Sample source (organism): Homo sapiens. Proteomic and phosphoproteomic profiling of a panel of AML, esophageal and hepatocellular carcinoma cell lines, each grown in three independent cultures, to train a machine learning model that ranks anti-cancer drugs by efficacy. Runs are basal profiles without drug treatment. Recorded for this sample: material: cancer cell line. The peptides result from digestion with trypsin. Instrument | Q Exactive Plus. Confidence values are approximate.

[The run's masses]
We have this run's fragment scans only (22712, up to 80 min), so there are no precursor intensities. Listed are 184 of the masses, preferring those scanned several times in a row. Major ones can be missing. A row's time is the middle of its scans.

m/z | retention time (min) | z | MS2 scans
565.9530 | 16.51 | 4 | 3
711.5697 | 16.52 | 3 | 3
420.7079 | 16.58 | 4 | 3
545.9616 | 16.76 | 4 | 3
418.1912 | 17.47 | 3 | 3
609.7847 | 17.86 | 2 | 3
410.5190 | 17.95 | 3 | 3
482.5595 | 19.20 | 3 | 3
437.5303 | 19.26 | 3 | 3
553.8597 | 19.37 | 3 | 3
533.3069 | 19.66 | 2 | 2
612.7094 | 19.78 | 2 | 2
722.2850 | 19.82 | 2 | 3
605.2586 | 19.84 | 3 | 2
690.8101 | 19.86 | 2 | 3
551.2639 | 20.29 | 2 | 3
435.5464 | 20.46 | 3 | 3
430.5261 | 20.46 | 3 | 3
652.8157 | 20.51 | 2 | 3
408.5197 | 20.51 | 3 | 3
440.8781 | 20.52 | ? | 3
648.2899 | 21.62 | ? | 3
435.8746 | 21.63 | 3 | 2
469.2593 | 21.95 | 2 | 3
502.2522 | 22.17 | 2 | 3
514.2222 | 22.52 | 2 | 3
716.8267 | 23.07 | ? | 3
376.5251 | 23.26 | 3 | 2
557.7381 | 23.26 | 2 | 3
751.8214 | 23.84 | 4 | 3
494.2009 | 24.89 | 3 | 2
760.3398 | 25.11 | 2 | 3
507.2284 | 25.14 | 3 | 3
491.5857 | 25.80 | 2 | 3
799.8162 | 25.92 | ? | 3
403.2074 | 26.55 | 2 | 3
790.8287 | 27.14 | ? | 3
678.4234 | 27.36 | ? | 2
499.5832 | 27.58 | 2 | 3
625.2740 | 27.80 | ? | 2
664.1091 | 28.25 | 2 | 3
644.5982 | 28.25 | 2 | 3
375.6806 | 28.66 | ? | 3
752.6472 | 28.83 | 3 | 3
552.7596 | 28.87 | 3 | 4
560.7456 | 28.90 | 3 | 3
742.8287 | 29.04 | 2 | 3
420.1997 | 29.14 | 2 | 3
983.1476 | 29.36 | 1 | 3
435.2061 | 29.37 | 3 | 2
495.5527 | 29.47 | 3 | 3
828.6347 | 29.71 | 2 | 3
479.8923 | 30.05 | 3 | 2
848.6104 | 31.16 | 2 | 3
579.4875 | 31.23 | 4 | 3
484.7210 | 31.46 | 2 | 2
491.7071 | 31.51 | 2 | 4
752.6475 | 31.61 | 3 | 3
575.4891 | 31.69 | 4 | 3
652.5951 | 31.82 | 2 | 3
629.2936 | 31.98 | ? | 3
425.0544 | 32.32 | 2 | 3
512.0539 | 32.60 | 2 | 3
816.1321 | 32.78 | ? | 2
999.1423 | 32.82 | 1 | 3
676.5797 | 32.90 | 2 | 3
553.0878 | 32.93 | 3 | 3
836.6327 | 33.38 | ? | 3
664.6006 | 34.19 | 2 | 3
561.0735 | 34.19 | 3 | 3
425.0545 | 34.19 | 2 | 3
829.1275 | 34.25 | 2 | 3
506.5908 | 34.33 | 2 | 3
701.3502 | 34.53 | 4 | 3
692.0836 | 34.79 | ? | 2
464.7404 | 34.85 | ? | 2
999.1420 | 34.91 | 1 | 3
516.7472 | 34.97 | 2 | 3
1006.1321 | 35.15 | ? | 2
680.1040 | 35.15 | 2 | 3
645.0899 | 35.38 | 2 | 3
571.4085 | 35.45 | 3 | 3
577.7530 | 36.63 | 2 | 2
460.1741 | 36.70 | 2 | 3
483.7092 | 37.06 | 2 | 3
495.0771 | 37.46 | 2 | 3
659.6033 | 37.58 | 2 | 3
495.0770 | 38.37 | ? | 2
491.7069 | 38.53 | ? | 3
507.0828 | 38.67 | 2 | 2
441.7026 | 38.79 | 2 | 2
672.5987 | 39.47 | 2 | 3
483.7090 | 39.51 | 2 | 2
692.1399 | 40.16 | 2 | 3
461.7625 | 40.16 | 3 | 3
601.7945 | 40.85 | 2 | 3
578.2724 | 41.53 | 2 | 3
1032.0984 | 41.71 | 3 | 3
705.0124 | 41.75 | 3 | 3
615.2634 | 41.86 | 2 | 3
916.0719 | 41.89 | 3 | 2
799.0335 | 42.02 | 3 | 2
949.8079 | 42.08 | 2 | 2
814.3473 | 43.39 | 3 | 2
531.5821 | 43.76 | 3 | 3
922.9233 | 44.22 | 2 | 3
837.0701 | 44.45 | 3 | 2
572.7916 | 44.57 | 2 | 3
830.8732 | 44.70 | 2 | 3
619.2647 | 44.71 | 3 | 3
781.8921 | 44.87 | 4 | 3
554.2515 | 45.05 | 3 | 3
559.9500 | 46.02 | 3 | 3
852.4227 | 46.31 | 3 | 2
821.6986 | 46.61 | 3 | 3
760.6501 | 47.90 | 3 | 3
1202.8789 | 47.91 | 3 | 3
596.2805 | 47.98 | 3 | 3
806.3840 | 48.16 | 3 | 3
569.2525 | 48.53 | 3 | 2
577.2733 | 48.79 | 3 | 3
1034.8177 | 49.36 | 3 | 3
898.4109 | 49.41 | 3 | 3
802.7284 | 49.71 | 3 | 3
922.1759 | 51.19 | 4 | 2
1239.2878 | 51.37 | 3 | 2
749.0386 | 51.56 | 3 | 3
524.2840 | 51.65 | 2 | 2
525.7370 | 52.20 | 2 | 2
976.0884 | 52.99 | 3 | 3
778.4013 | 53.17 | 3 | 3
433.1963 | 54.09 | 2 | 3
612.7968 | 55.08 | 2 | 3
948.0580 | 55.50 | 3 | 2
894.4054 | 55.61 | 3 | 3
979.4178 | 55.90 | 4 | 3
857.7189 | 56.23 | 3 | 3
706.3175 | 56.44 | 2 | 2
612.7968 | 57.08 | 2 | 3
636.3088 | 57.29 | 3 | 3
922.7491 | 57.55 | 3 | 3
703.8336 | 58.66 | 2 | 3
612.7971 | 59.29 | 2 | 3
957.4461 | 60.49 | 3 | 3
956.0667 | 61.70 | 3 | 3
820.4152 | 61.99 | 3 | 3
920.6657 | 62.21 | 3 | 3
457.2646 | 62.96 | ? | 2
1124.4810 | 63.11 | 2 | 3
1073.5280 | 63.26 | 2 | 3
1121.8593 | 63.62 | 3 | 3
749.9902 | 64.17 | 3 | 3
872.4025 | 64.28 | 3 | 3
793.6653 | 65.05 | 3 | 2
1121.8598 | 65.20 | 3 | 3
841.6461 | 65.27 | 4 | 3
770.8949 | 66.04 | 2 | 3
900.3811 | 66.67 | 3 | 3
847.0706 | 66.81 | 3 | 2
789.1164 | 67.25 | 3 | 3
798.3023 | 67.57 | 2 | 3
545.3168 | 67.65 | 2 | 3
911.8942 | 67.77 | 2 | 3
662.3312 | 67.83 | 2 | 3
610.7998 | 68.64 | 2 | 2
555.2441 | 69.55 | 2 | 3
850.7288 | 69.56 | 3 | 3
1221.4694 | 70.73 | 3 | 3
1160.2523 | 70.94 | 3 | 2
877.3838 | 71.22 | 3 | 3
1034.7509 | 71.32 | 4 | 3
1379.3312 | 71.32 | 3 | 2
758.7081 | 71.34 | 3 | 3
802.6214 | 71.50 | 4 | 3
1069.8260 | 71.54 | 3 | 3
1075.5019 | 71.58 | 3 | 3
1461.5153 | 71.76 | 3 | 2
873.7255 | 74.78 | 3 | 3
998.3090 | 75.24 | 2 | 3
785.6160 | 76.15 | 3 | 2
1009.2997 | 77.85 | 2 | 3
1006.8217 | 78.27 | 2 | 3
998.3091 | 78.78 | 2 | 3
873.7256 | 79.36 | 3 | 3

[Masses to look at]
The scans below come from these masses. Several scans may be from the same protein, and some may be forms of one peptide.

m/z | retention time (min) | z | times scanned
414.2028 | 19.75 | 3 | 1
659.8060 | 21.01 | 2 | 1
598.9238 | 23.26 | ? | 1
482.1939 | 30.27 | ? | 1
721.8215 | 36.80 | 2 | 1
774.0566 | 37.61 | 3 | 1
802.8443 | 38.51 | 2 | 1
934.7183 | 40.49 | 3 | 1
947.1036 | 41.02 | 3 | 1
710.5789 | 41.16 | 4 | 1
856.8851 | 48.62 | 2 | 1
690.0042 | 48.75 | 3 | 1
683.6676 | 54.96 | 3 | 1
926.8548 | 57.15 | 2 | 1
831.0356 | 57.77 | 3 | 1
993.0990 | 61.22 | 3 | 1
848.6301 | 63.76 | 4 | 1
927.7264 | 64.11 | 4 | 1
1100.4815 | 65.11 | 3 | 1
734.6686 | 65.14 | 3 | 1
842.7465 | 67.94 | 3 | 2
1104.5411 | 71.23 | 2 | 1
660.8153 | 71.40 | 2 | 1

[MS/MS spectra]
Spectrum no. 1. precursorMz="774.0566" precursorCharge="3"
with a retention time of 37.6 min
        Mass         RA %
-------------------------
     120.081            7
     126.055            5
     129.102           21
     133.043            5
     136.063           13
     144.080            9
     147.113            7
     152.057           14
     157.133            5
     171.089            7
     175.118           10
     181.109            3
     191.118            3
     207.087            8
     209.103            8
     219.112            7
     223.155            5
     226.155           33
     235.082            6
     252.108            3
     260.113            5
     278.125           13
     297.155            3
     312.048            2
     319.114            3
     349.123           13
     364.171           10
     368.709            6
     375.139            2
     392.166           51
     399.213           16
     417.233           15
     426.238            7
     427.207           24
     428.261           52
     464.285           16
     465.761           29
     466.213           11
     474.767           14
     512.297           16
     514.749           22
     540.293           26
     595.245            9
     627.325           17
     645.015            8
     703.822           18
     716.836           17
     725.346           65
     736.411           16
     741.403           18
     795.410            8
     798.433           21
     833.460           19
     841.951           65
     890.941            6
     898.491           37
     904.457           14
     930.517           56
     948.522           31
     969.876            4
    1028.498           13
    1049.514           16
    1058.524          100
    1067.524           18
Ion assignments: 175.118 y1 +R, 428.261 y4 +PGV, 1028.498 y10, 514.749 y10^2, 890.941 y18^2, 219.112 b2 +FA, 427.207 b4 +AH, 540.293 b5 +I, 627.325 b6 +S, 795.410 b8 +PA, 1067.524 b11 +QGS, 736.411 y8-98, 368.709 y8-98^2, 833.460 y9-98, 417.233 y9-98^2, 930.517 y10-98, 465.761 y10-98^2, 798.433 y17-98^2, 841.951 y18-98^2, 898.491 y19-98^2, 1049.514 b11-18, 191.118 a2, 399.213 a4, 512.297 a5, 741.403 precursor-98^3, 181.109 AH-28 internal, 209.103 AH internal, 226.155 PK internal, 297.155 PAQ internal, 120.081 immonium F
Call: FAAHISPAQGSPKPPPAAS(ph)PGVR
Confidence in the match: near certain, 99%
Other possibilities: none close
Protein: Transcription factor EB (TFEB, P19484)

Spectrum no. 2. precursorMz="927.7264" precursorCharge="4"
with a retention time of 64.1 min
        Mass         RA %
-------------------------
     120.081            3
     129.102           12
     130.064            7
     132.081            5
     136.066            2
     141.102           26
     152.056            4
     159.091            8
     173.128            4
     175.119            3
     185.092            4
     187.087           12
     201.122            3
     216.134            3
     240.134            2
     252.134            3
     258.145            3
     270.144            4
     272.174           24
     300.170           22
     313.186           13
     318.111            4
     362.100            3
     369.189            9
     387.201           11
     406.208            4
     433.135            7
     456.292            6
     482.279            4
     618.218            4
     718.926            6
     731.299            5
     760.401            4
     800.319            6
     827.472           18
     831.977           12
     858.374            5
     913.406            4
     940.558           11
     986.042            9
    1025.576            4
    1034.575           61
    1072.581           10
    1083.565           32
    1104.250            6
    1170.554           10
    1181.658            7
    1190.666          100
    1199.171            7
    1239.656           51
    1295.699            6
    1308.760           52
Ion assignments: 175.119 y1 +R, 272.174 y2 +P, 456.292 y4 +AL, 827.472 y8, 940.558 y9 +L, 1308.760 y13, 718.926 y14^2 +K, 831.977 y16^2 +PE, 1083.565 y21^2, 1239.656 y24^2 +PSK, 300.170 b2 +LW, 387.201 b3 +S, 1034.575 y21-98^2, 1190.666 y24-98^2, 369.189 b3-18, 482.279 b4-18, 173.128 SL-28 internal, 185.092 PS internal, 201.122 SL internal, 216.134 SK internal, 240.134 PAA internal, 258.145 EK internal, 313.186 PSK internal, 318.111 DMA internal, 362.100 DDM internal, 433.135 DDMA internal, 159.091 immonium W
Call: LWSLGQDDMAIPSKPPAAS(ph)PEKPSALLGNSLALPR
Confidence in the match: very likely, 90%
Other possibilities: none close
Protein: DENN domain-containing protein 1A (DENND1A, Q8TEH3)

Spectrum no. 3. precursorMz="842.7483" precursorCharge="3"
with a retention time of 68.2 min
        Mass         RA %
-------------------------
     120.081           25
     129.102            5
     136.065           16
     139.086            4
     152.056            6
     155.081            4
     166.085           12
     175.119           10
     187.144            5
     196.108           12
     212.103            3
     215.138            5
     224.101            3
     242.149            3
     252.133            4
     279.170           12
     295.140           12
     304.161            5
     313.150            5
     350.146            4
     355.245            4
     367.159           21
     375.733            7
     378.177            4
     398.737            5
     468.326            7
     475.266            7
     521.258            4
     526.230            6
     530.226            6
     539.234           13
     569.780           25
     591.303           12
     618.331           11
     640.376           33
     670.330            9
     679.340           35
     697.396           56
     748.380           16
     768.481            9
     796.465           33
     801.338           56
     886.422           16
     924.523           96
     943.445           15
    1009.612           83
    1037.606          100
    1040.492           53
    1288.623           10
Ion assignments: 166.085 y1 +F, 279.170 y2 +L, 355.245 b3 +RVV, 468.326 b4 +L, 640.376 b6 +GD, 697.396 b7 +G, 796.465 b8 +V, 398.737 b8^2, 924.523 b9 +Q, 1037.606 b10 +L, 120.081 b2-17^2, 1009.612 a10, 155.081 PG internal, 187.144 TL-28 internal, 212.103 PGG internal, 215.138 TL internal, 242.149 QL internal, 252.133 PPG internal, 313.150 PGGT internal, 367.159 PPGD internal, 530.226 PPGDY internal
Call: RVVLGDGVQLPPGDYSTT(ph)PGGTLF
Confidence in the match: toss-up, 50%
Other possibilities: RVVLGDGVQLPPGDYS(ph)TTPGGTLF [long shot, 20%]; RVVLGDGVQLPPGDY(ph)STTPGGTLF [long shot, 10%]; RVVLGDGVQLPPGDYST(ph)TPGGTLF [long shot, 10%]
The fragments leave the site open.
Protein: Eukaryotic translation initiation factor 4E-binding protein 1 (EIF4EBP1, Q13541)

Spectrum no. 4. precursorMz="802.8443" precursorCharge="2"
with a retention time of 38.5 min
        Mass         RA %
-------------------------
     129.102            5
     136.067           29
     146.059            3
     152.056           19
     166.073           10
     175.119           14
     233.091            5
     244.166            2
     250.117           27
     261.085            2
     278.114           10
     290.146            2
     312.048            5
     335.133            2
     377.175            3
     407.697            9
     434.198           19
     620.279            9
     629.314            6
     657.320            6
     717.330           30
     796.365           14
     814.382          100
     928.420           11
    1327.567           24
Ion assignments: 175.119 y1 +R, 290.146 y2 +D, 377.175 y3 +S, 434.198 y4 +G, 620.279 y5 +W, 717.330 y6 +P, 814.382 y7 +P, 407.697 y7^2, 928.420 y8 +N, 1327.567 y13, 278.114 b2 +NY, 335.133 b3 +G, 796.365 y7-18, 261.085 b2-17, 250.117 a2
Call: NYGGGNNNPPWGSDR
Confidence in the match: near certain, 99%
Other possibilities: none close
Protein: Chromodomain-helicase-DNA-binding protein 2 (CHD2, O14647)

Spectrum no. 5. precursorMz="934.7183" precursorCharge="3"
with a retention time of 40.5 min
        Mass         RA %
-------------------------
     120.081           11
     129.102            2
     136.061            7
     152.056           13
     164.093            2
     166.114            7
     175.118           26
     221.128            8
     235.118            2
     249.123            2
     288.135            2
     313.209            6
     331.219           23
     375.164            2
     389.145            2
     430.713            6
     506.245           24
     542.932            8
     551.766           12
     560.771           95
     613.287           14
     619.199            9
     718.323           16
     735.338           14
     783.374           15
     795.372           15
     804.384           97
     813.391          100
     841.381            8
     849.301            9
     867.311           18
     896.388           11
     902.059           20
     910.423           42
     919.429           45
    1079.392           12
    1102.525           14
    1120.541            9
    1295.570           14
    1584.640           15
Ion assignments: 175.118 y1 +R, 331.219 y2 +R, 166.114 y2^2, 430.713 y7^2, 1120.541 y9 +PY, 560.771 y9^2, 813.391 y13^2, 919.429 y15^2 +PD, 249.123 b2 +FT, 313.209 y2-18, 1102.525 y9-18, 551.766 y9-18^2, 804.384 y13-18^2, 910.423 y15-18^2, 288.135 b3-18, 375.164 b4-98, 867.311 b8-98, 1079.392 b10-98, 1584.640 b14-98, 221.128 a2, 902.059 precursor-98^3, 235.118 PH internal, 506.245 DPHR internal, 718.323 PDPHRD internal, 120.081 immonium F
Call: FTGS(ph)FDDDPDPHRDPYGEEVDRR
Confidence in the match: very likely, 85%
Other possibilities: something else [long shot, 15%]
Protein: Protein transport protein Sec16A (SEC16A, O15027)

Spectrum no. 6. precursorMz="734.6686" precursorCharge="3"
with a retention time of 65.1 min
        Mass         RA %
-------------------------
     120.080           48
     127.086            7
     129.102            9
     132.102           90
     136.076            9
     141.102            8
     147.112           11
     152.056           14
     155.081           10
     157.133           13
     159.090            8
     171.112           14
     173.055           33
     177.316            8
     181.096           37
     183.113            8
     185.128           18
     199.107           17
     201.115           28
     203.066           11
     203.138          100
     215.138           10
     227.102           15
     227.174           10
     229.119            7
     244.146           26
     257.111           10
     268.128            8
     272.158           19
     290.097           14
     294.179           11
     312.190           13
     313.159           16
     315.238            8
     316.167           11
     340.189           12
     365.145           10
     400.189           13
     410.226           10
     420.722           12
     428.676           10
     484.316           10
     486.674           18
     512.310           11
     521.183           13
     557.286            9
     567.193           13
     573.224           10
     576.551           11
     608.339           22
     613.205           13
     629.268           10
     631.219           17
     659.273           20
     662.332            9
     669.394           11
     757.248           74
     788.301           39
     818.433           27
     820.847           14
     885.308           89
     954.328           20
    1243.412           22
Ion assignments: 132.102 y1 +L, 203.138 y2 +A, 757.248 b7, 885.308 b8 +Q, 486.674 b9^2 +S, 631.219 b12^2 +SDS, 788.301 b15^2 +LNS, 185.128 y2-18, 313.159 b3-98, 400.189 b4-98, 567.193 b5-18, 659.273 b7-98, 954.328 b9-18, 521.183 b10-18^2, 1243.412 b12-18, 171.112 PT-28 internal, 173.055 GD internal, 181.096 PT-18 internal, 199.107 PT internal, 203.066 SD internal, 215.138 TL internal, 227.174 LL internal, 290.097 SSD internal, 294.179 PTL-18 internal, 312.190 PTL internal
Call: RSS(ph)SSGDQSSDSLNSPTLLAL
Confidence in the match: toss-up, 45%
Other possibilities: RS(ph)SSSGDQSSDSLNSPTLLAL [long shot, 30%]; RSSS(ph)SGDQSSDSLNSPTLLAL [long shot, 10%]; something else [long shot, 15%]
The fragments leave the site open.
Protein: Fos-related antigen 2 (FOSL2, P15408)

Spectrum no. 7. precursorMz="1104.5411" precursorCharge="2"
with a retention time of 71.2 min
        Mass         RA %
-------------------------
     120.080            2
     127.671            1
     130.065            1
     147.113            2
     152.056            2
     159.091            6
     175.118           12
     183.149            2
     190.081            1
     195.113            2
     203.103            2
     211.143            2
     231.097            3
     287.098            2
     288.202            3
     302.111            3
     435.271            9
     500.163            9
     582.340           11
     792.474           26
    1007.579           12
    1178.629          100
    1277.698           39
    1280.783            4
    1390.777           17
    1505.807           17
Ion assignments: 175.118 y1 +R, 288.202 y2 +I, 435.271 y3 +F, 582.340 y4 +F, 792.474 y6 +PI, 1178.629 y10, 1277.698 y11 +V, 1390.777 y12 +L, 1505.807 y13 +D, 231.097 b2 +TE, 500.163 b5-17, 203.103 a2, 183.149 PI-28 internal, 211.143 PI internal, 287.098 DGN internal, 302.111 WD internal, 120.080 immonium F, 159.091 immonium W
Call: TEDGNWDLVGNNTPIFFIR
Confidence in the match: near certain, 99%
Other possibilities: none close
Protein: Catalase (CAT, P04040)

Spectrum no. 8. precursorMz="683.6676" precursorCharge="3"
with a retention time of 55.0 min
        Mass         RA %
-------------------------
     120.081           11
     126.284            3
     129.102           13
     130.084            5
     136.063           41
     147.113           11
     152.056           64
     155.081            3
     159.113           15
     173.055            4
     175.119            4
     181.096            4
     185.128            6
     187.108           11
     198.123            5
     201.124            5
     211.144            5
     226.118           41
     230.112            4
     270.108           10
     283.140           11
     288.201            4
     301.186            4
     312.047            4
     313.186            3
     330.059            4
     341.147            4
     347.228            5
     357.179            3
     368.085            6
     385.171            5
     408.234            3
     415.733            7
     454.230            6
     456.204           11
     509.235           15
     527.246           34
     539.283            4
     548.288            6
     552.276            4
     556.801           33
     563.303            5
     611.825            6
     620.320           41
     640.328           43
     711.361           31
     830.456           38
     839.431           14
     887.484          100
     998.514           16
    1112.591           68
Ion assignments: 147.113 y1 +K, 347.228 y3 +SL, 563.303 y5 +TD, 620.320 y6 +G, 830.456 y8 +PL, 415.733 y8^2, 887.484 y9 +G, 1112.591 y11 +PQ, 556.801 y11^2, 187.108 b2 +SV, 129.102 y1-18, 130.084 y1-17, 998.514 y10-17, 548.288 y11-17^2, 611.825 y12-18^2, 385.171 b4-98, 456.204 b5-98, 527.246 b6-98, 640.328 b7-98, 711.361 b8-98, 839.431 b9-98, 159.113 a2, 155.081 GP internal, 185.128 AL internal, 198.123 QP-28 internal, 201.124 SL internal, 211.144 PL internal, 226.118 QP internal, 283.140 PQG internal, 313.186 LAQ internal, 368.085 S(ph)EA internal
Call: SVS(ph)EAALAQPQGPLGTDSLK
Confidence in the match: likely, 80%
Other possibilities: S(ph)VSEAALAQPQGPLGTDSLK [long shot, 15%]
The fragments leave the site open.
Protein: Hormone-sensitive lipase (LIPE, Q05469)

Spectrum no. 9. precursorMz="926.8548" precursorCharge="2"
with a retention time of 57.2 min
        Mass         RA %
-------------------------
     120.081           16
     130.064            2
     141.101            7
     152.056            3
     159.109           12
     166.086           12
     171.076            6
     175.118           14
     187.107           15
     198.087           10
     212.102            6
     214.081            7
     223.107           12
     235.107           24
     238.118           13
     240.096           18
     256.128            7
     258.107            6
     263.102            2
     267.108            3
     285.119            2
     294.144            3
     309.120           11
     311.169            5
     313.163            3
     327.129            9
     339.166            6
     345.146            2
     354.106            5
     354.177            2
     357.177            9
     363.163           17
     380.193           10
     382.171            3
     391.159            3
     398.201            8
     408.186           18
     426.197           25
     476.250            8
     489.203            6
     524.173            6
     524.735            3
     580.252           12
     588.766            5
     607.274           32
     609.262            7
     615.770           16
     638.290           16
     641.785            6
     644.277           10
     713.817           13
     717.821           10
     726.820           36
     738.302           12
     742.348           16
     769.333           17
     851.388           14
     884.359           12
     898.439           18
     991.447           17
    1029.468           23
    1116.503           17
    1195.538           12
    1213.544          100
Ion assignments: 166.086 y1 +F, 223.107 y2 +G, 294.144 y3 +A, 187.107 b2 +VS, 354.106 b3 +S(ph), 363.163 y4-98, 476.250 y5-98, 742.348 y7-98, 1029.468 y10-98, 1213.544 y12-98, 607.274 y12-98^2, 256.128 b3-98, 357.177 b4-98, 524.173 b5-18, 380.193 HEL internal, 609.262 PSTGEH internal, 120.081 immonium F
Call: VSS(ph)TSPSTGEHELS(ph)AGF
Confidence in the match: likely, 80%
Other possibilities: VSSTS(ph)PSTGEHELS(ph)AGF [long shot, 5%]
The fragments leave the site open.
Protein: C-C chemokine receptor type 1 (CCR1, P32246)

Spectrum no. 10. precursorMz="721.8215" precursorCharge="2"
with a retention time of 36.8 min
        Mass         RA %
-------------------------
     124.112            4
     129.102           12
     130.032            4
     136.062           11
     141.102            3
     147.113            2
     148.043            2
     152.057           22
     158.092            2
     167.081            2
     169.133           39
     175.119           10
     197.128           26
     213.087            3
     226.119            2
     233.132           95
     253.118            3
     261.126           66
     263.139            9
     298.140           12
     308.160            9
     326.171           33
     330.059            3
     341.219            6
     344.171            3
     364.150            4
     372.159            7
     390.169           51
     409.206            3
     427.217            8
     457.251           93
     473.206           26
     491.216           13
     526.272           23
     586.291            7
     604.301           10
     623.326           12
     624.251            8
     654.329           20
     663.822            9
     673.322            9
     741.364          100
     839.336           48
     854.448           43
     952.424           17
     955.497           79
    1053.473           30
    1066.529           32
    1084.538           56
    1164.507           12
Ion assignments: 175.119 y1 +R, 457.251 y4 +PQG, 624.251 y5 +S(ph), 839.336 y7 +SQ, 952.424 y8 +L, 1053.473 y9 +T, 261.126 b2 +M(ox)L, 390.169 b3 +E, 491.216 b4 +T, 604.301 b5 +L, 158.092 y1-17, 526.272 y5-98, 654.329 y6-98, 741.364 y7-98, 854.448 y8-98, 955.497 y9-98, 1084.538 y10-98, 1164.507 y10-18, 197.128 b2-64, 326.171 b3-64, 372.159 b3-18, 427.217 b4-64, 473.206 b4-18, 586.291 b5-18, 673.322 b6-18, 233.132 a2, 226.119 PQ internal
Call: M(ox)LETLSQS(ph)PQGR
Confidence in the match: near certain, 99%
Other possibilities: none close
Protein: Poly(rC)-binding protein 1 (PCBP1, Q15365)

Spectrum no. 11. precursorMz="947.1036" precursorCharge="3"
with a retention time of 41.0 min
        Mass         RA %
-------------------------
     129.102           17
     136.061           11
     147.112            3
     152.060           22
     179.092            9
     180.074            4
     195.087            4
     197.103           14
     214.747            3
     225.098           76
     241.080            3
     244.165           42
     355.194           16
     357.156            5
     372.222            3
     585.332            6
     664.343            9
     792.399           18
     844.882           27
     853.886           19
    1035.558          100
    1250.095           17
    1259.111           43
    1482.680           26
Ion assignments: 147.112 y1 +K, 244.165 y2 +P, 372.222 y3 +Q, 585.332 y5 +NV, 1035.558 y9, 225.098 b2 +HS, 129.102 y1-18, 355.194 y3-17, 1259.111 y22-98^2, 853.886 b15-98^2, 197.103 a2, 357.156 PQM internal, 664.343 PPQQNV internal
Call: HSPQMSQFQSLTHQS(ph)PPQQNVQPK
Confidence in the match: likely, 70%
Other possibilities: HSPQMS(ph)QFQSLTHQSPPQQNVQPK [long shot, 10%]; HSPQMSQFQS(ph)LTHQSPPQQNVQPK [long shot, 5%]; something else [long shot, 15%]
The fragments leave the site open.
Protein: Bromodomain-containing protein 4 (BRD4, O60885)

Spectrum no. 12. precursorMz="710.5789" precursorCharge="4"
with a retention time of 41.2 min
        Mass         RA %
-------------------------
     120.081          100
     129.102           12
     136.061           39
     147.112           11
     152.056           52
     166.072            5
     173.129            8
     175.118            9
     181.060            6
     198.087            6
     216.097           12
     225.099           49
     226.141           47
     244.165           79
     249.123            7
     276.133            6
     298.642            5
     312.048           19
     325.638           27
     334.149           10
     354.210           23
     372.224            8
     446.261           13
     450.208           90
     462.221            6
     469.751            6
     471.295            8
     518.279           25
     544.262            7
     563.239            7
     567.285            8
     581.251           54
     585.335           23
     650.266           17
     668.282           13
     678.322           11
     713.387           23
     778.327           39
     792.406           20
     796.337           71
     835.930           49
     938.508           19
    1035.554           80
Ion assignments: 147.112 y1 +K, 244.165 y2 +P, 372.224 y3 +Q, 471.295 y4 +V, 585.335 y5 +N, 713.387 y6 +Q, 938.508 y8 +PQ, 469.751 y8^2, 1035.554 y9 +P, 518.279 y9^2, 225.099 b2 +HS, 450.208 b4 +PQ, 581.251 b5 +M, 668.282 b6 +S, 796.337 b7 +Q, 129.102 y1-18, 354.210 y3-18, 792.406 y14-98^2, 835.930 y15-98^2, 563.239 b5-18, 650.266 b6-18, 325.638 b6-18^2, 778.327 b7-18, 198.087 SQ-18 internal, 216.097 SQ internal, 276.133 QF internal, 567.285 PQQNV internal, 120.081 immonium F
Call: HSPQMSQFQSLTHQS(ph)PPQQNVQPK
Confidence in the match: likely, 80%
Other possibilities: HSPQMSQFQSLT(ph)HQSPPQQNVQPK [long shot, 10%]; HSPQMSQFQS(ph)LTHQSPPQQNVQPK [long shot, 5%]
The fragments leave the site open.
Protein: Bromodomain-containing protein 4 (BRD4, O60885)

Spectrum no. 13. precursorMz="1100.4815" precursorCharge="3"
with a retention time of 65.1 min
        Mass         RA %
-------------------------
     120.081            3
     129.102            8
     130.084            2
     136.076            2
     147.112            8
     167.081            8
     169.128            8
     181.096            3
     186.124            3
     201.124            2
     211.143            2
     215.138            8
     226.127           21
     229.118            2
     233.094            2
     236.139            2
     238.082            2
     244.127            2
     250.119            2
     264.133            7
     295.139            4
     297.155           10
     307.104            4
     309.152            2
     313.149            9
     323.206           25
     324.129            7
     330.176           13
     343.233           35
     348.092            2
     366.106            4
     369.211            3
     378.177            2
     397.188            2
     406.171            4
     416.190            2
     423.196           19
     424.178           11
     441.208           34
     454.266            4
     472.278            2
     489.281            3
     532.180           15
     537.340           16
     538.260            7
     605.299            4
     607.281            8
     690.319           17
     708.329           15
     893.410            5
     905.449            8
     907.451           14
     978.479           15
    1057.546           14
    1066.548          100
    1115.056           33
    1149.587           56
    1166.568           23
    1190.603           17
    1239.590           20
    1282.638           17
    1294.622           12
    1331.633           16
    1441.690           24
Ion assignments: 147.112 y1 +K, 343.233 y3 +PV, 472.278 y4 +E, 907.451 y8, 978.479 y9 +A, 1166.568 y11 +TS, 1294.622 y12 +Q, 1441.690 y13 +F, 905.449 y17^2, 1066.548 y20^2 +PPK, 244.127 b3 +GSV, 129.102 y1-18, 130.084 y1-17, 454.266 y4-18, 1057.546 y20-18^2, 1149.587 y22-98^2, 313.149 b4-98, 441.208 b5-98, 538.260 b6-98, 323.206 PPK internal, 348.092 PST(ph)-18 internal, 366.106 PST(ph) internal, 369.211 PTGI internal, 120.081 immonium F
Call: GSVS(ph)QPST(ph)PS(ph)PPKPTGIFQTSANSSFEPVK
Confidence in the match: toss-up, 60%
Other possibilities: GSVS(ph)QPS(ph)TPS(ph)PPKPTGIFQTSANSSFEPVK [long shot, 30%]
The fragments leave the site open.
Protein: Protein transport protein Sec16A (SEC16A, O15027)

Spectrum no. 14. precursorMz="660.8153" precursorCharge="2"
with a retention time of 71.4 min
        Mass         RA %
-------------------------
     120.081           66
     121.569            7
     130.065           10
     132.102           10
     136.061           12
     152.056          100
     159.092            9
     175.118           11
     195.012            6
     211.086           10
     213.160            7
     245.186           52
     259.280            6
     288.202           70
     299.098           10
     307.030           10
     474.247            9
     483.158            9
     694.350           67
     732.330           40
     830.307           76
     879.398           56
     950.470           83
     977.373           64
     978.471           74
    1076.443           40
Ion assignments: 132.102 y1 +L, 245.186 y2 +L, 830.307 b6, 977.373 b7 +F, 1076.443 b8 +V, 474.247 b4-98, 732.330 b6-98, 879.398 b7-98, 978.471 b8-98, 213.160 VL internal, 120.081 immonium F
Call: RFS(ph)TEEFVLL
Confidence in the match: toss-up, 50%
Other possibilities: RFST(ph)EEFVLL [toss-up, 50%]
The fragments leave the site open.
Protein: Cysteine protease ATG4C (ATG4C, Q96DT6)

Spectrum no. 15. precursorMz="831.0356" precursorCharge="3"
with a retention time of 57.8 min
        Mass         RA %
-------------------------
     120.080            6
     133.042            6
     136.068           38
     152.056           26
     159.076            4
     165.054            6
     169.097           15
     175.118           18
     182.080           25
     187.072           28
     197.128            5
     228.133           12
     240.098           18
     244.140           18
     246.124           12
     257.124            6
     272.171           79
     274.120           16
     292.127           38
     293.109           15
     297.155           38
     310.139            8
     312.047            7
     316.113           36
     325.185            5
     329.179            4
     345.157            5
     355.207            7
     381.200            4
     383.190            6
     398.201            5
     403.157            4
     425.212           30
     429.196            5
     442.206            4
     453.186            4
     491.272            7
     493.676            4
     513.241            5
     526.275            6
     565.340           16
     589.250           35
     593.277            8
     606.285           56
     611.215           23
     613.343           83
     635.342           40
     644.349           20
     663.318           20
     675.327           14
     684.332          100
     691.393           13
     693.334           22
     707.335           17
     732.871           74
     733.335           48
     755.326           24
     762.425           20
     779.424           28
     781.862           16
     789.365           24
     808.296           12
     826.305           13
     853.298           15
Ion assignments: 182.080 y1 +Y, 310.139 y2 +Q, 606.285 y5 +PAQ, 707.335 y6 +T, 244.140 b2 +RS, 611.215 b5 +S(ph)EA, 826.305 b7 +SQ, 493.676 b8^2 +C(cam), 292.127 y2-18, 293.109 y2-17, 442.206 b4-98, 513.241 b5-98, 257.124 b5-98^2, 808.296 b7-18, 133.042 immonium C(cam)
Call: RSS(ph)EASQC(cam)SGGSGLLNLTPAQQY
Confidence in the match: likely, 70%
Other possibilities: RS(ph)SEASQC(cam)SGGSGLLNLTPAQQY [long shot, 20%]
The fragments leave the site open.
Protein: Zinc finger protein GLI2 (GLI2, P10070)

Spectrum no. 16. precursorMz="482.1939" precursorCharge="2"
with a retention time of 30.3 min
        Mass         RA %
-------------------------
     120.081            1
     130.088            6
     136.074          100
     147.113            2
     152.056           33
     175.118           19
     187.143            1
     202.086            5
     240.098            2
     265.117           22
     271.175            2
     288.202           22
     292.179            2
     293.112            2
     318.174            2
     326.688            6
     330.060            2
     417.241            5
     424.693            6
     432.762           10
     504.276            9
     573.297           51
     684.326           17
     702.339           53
Ion assignments: 175.118 y1 +R, 288.202 y2 +I, 417.241 y3 +E, 504.276 y4 +S, 293.112 b2 +YE, 271.175 y2-17, 573.297 y5-98, 702.339 y6-98, 265.117 a2, 136.074 immonium Y
Call: YES(ph)SEIR
Confidence in the match: near certain, 98%
Other possibilities: none close
Protein: Protein disulfide isomerase CRELD2 (CRELD2, Q6UXH1)

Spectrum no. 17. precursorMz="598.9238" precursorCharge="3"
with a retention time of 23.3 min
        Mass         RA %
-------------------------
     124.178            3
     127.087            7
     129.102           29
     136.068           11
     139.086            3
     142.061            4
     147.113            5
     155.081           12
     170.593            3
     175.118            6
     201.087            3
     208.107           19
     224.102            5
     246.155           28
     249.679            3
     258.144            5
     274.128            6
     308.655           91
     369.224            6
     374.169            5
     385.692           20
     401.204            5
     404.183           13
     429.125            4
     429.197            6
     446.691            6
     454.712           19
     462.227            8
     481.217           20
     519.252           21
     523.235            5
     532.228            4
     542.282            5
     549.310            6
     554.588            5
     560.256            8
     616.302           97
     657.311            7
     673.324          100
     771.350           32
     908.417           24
Ion assignments: 175.118 y1 +R, 246.155 y2 +A, 462.227 y4 +SE, 519.252 y5 +G, 616.302 y6 +P, 308.655 y6^2, 673.324 y7 +G, 385.692 y8^2 +P, 155.081 b2 +GP, 429.197 b4 +HH, 542.282 b5 +L, 657.311 b6 +D, 771.350 b7 +N, 274.128 b3-18, 127.087 a2, 401.204 a4, 201.087 EA internal
Call: GPHHLDNSS(ph)PGPGSEAR
Confidence in the match: likely, 65%
Other possibilities: GPHHLDNS(ph)SPGPGSEAR [long shot, 30%]
The fragments leave the site open.
Protein: Ataxin-2-like protein (ATXN2L, Q8WWM7)

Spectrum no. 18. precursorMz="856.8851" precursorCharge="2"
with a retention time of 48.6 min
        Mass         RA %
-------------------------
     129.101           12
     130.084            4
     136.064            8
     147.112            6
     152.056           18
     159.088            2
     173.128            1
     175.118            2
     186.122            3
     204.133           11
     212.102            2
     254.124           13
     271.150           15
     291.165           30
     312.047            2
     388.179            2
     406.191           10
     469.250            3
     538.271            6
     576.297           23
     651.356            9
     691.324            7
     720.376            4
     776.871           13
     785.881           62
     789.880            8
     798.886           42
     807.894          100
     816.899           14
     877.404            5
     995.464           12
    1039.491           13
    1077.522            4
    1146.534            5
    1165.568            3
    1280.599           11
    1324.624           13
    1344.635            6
Ion assignments: 147.112 y1 +K, 204.133 y2 +G, 291.165 y3 +S, 406.191 y4 +D, 576.297 y6 +GL, 691.324 y7 +D, 877.404 y8 +W, 1077.522 y10 +IS, 271.150 b2 +NR, 469.250 b4 +PT, 129.101 y1-18, 130.084 y1-17, 186.122 y2-18, 388.179 y4-18, 1146.534 y11-98, 1344.635 y13-98, 254.124 b2-17, 538.271 b5-98, 651.356 b6-98, 1039.491 b9-98, 1324.624 b12-98, 807.894 precursor-98^2
Call: NRPTS(ph)ISWDGLDSGK
Confidence in the match: near certain, 98%
Other possibilities: none close
Protein: Phosphatidylethanolamine-binding protein 1 (PEBP1, P30086)

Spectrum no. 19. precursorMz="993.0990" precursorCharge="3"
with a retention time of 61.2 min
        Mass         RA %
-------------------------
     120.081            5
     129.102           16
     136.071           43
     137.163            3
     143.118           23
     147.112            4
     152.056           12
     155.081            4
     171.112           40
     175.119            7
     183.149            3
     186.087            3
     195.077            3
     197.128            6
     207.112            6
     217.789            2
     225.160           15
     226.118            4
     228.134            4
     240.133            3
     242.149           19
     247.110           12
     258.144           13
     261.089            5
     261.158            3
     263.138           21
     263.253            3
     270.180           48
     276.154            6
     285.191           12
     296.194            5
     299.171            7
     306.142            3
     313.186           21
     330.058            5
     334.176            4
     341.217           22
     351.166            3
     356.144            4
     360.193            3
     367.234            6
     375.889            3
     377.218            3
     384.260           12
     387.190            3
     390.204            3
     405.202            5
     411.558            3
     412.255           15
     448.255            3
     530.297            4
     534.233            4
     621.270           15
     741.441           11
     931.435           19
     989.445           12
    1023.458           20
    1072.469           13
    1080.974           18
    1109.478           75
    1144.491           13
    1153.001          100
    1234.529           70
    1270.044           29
Ion assignments: 147.112 y1 +K, 276.154 y2 +E, 405.202 y3 +E, 534.233 y4 +E, 621.270 y5 +S, 931.435 y15^2, 171.112 b2 +GL, 270.180 b3 +V, 341.217 b4 +A, 412.255 b5 +A, 129.102 y1-18, 258.144 y2-18, 387.190 y3-18, 1023.458 y17-98^2, 1080.974 y18-98^2, 1109.478 y19-98^2, 1153.001 y20-98^2, 1234.529 y21-98^2, 1270.044 y22-98^2, 143.118 a2, 384.260 a5, 242.149 VAA internal, 306.142 AAY internal
Call: GLVAAYSGDS(ph)DNEEELVERLESEEEK
Confidence in the match: near certain, 98%
Other possibilities: none close
Protein: RNA-binding protein 5 (RBM5, P52756)

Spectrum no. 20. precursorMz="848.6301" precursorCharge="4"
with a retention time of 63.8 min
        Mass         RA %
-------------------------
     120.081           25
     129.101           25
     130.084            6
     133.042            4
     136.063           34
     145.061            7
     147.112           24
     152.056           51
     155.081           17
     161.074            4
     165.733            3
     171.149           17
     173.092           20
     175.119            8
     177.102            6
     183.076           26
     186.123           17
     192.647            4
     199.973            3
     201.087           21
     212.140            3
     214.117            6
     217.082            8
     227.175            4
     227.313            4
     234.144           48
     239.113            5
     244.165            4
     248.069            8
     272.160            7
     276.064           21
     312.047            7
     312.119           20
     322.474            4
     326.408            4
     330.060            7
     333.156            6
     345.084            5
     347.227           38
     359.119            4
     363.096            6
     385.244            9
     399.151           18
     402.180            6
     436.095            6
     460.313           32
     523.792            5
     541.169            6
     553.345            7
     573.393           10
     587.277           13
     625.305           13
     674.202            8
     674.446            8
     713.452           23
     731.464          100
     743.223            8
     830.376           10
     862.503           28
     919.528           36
Ion assignments: 147.112 y1 +K, 234.144 y2 +S, 347.227 y3 +I, 460.313 y4 +L, 573.393 y5 +L, 674.446 y6 +T, 731.464 y7 +G, 862.503 y8 +M, 919.528 y9 +G, 201.087 b2 +EA, 129.101 y1-18, 130.084 y1-17, 713.452 y7-18, 183.076 b2-18, 312.119 b3-18, 399.151 b4-18, 674.202 b6-18, 173.092 a2, 145.061 GS internal, 217.082 ES internal, 227.175 LL internal, 239.113 TH internal, 248.069 SC(cam) internal, 272.160 GTL internal, 276.064 C(cam)D internal, 333.156 QGF internal, 345.084 SC(cam)D-18 internal, 363.096 SC(cam)D internal, 385.244 GTLL internal, 402.180 C(cam)LQ internal, 436.095 C(cam)DC(cam) internal, 120.081 immonium F, 133.042 immonium C(cam)
Call: EAESC(cam)DC(cam)LQGFQLTHS(ph)LGGGTGSGMGTLLISK
Confidence in the match: long shot, 25%
Other possibilities: EAESC(cam)DC(cam)LQGFQLTHSLGGGT(ph)GSGMGTLLISK [long shot, 25%]; EAES(ph)C(cam)DC(cam)LQGFQLTHSLGGGTGSGMGTLLISK [long shot, 15%]; EAESC(cam)DC(cam)LQGFQLT(ph)HSLGGGTGSGMGTLLISK [long shot, 10%]; something else [long shot, 25%]
The fragments leave the site open.
Protein: Tubulin beta chain (TUBB, P07437) (or a close relative), if the peptide is right

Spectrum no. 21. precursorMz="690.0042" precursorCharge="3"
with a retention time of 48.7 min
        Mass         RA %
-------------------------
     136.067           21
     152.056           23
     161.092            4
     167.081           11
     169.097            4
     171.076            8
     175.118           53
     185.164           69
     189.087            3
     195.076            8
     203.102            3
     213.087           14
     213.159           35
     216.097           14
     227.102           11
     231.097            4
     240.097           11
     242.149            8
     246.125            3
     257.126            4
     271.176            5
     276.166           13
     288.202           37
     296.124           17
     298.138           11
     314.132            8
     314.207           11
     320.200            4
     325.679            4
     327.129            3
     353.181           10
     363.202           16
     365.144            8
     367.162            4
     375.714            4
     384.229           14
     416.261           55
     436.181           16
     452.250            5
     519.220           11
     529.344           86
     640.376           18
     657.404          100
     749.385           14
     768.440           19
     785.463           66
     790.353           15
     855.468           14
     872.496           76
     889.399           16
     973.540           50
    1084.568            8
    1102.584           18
Ion assignments: 175.118 y1 +R, 288.202 y2 +L, 416.261 y3 +Q, 529.344 y4 +L, 657.404 y5 +Q, 785.463 y6 +Q, 872.496 y7 +S, 973.540 y8 +T, 1102.584 y9 +E, 213.159 b2 +VL, 314.207 b3 +T, 271.176 y2-17, 640.376 y5-17, 768.440 y6-17, 855.468 y7-17, 1084.568 y9-18, 185.164 a2, 161.092 TS-28 internal, 171.076 TS-18 internal, 189.087 TS internal, 203.102 TE-28 internal, 213.087 TE-18 internal, 216.097 SQ internal, 227.102 PE internal, 231.097 TE internal, 242.149 QL internal, 257.126 QQ internal, 298.138 PEA internal
Call: VLTSS(ph)PEATETSQQLQLR
Confidence in the match: likely, 75%
Other possibilities: VLTS(ph)SPEATETSQQLQLR [long shot, 20%]
The fragments leave the site open.
Protein: NFATC2-interacting protein (NFATC2IP, Q8NCF5)

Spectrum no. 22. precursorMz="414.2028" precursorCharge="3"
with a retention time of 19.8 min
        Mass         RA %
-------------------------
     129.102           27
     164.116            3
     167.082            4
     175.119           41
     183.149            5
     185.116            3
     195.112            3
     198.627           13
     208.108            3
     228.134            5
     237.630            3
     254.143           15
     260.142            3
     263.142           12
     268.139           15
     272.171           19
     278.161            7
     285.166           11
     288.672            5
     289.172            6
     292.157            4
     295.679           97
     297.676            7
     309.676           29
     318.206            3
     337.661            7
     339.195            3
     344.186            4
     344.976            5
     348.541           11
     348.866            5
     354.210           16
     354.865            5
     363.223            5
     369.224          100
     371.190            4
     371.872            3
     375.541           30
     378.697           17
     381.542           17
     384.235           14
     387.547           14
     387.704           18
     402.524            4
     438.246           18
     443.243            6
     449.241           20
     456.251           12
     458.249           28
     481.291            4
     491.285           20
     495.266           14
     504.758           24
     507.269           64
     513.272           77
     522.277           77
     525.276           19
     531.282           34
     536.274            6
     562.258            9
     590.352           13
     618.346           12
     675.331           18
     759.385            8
Ion assignments: 175.119 y1 +R, 272.171 y2 +P, 369.224 y3 +P, 185.116 y3^2, 456.251 y4 +S, 228.134 b2 +VQ, 384.235 b3 +R, 481.291 b4 +P, 618.346 b5 +H, 309.676 b5^2, 438.246 y4-18, 525.276 y5-98, 263.142 y5-98^2, 759.385 y7-98, 458.249 y8-98^2, 522.277 y9-98^2, 562.258 y9-18^2, 344.186 b6-98^2, 387.704 b7-98^2, 590.352 a5, 381.542 precursor-98^3, 195.112 PP internal, 285.166 QR internal
Call: VQRPHS(ph)SPPR
Confidence in the match: likely, 70%
Other possibilities: VQRPHSS(ph)PPR [long shot, 30%]
The fragments leave the site open.
Protein: T-complex protein 11-like protein 1 (TCP11L1, Q9NUJ3)

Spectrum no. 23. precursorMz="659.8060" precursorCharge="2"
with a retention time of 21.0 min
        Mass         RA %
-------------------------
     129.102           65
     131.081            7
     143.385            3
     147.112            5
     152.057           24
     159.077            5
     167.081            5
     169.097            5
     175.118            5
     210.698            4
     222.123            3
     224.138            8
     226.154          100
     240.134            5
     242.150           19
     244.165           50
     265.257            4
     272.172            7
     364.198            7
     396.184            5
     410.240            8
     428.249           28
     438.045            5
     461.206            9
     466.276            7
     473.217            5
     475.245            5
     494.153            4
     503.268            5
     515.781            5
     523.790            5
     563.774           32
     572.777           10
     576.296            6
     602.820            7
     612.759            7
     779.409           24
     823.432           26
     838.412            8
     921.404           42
Ion assignments: 147.112 y1 +K, 921.404 y7, 461.206 y7^2, 226.154 b2 +KP, 129.102 y1-18, 823.432 y7-98
Call: KPDGTVLLS(ph)T(ph)K
Confidence in the match: toss-up, 60%
Other possibilities: KPDGT(ph)VLLST(ph)K [long shot, 20%]; KPDGT(ph)VLLS(ph)TK [long shot, 5%]
The fragments leave the site open.
Protein: Tyrosine-protein kinase receptor Tie-1 (TIE1, P35590)

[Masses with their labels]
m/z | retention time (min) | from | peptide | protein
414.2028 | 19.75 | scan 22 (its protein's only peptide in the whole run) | VQRPHS(ph)SPPR (site uncertain) | TCP11L1 (rests on one peptide)
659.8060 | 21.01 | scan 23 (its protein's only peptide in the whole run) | KPDGTVLLS(ph)T(ph)K (site uncertain) | TIE1 (rests on one peptide)
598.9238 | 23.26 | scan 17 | GPHHLDNSS(ph)PGPGSEAR (site uncertain) | ATXN2L
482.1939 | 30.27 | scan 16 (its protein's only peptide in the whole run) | YES(ph)SEIR | CRELD2 (rests on one peptide)
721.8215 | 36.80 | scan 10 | M(ox)LETLSQS(ph)PQGR | PCBP1
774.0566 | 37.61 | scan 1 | FAAHISPAQGSPKPPPAAS(ph)PGVR | TFEB
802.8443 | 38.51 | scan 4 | NYGGGNNNPPWGSDR | CHD2
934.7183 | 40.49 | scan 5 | FTGS(ph)FDDDPDPHRDPYGEEVDRR | SEC16A
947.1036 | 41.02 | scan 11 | HSPQMSQFQSLTHQS(ph)PPQQNVQPK (site uncertain) | BRD4
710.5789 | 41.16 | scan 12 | HSPQMSQFQSLTHQS(ph)PPQQNVQPK (site uncertain) | BRD4
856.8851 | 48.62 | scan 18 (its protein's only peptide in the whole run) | NRPTS(ph)ISWDGLDSGK | PEBP1 (rests on one peptide)
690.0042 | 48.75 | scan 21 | VLTSS(ph)PEATETSQQLQLR (site uncertain) | NFATC2IP
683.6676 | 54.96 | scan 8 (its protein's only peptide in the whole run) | SVS(ph)EAALAQPQGPLGTDSLK (site uncertain) | LIPE (rests on one peptide)
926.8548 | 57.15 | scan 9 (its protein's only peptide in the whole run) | VSS(ph)TSPSTGEHELS(ph)AGF (site uncertain) | CCR1 (rests on one peptide)
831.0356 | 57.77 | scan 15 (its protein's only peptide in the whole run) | RSS(ph)EASQC(cam)SGGSGLLNLTPAQQY (site uncertain) | GLI2 (rests on one peptide)
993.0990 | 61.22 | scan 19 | GLVAAYSGDS(ph)DNEEELVERLESEEEK | RBM5
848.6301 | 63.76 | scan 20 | EAESC(cam)DC(cam)LQGFQLTHS(ph)LGGGTGSGMGTLLISK (only a guess) | TUBB (or a close relative), if the peptide is right
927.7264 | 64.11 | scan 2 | LWSLGQDDMAIPSKPPAAS(ph)PEKPSALLGNSLALPR | DENND1A
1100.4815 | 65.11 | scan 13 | GSVS(ph)QPST(ph)PS(ph)PPKPTGIFQTSANSSFEPVK (site uncertain) | SEC16A
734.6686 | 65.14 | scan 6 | RSS(ph)SSGDQSSDSLNSPTLLAL (site uncertain) | FOSL2
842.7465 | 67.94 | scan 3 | RVVLGDGVQLPPGDYSTT(ph)PGGTLF (site uncertain) | EIF4EBP1
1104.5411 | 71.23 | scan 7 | TEDGNWDLVGNNTPIFFIR | CAT
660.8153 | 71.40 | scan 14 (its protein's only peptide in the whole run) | RFS(ph)TEEFVLL (site uncertain) | ATG4C (rests on one peptide)

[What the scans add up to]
- Scans 5 and 13: 2 peptides of Protein transport protein Sec16A (SEC16A, O15027). These scans cover residues 586-615 and 1324-1346 of its 2357 residues.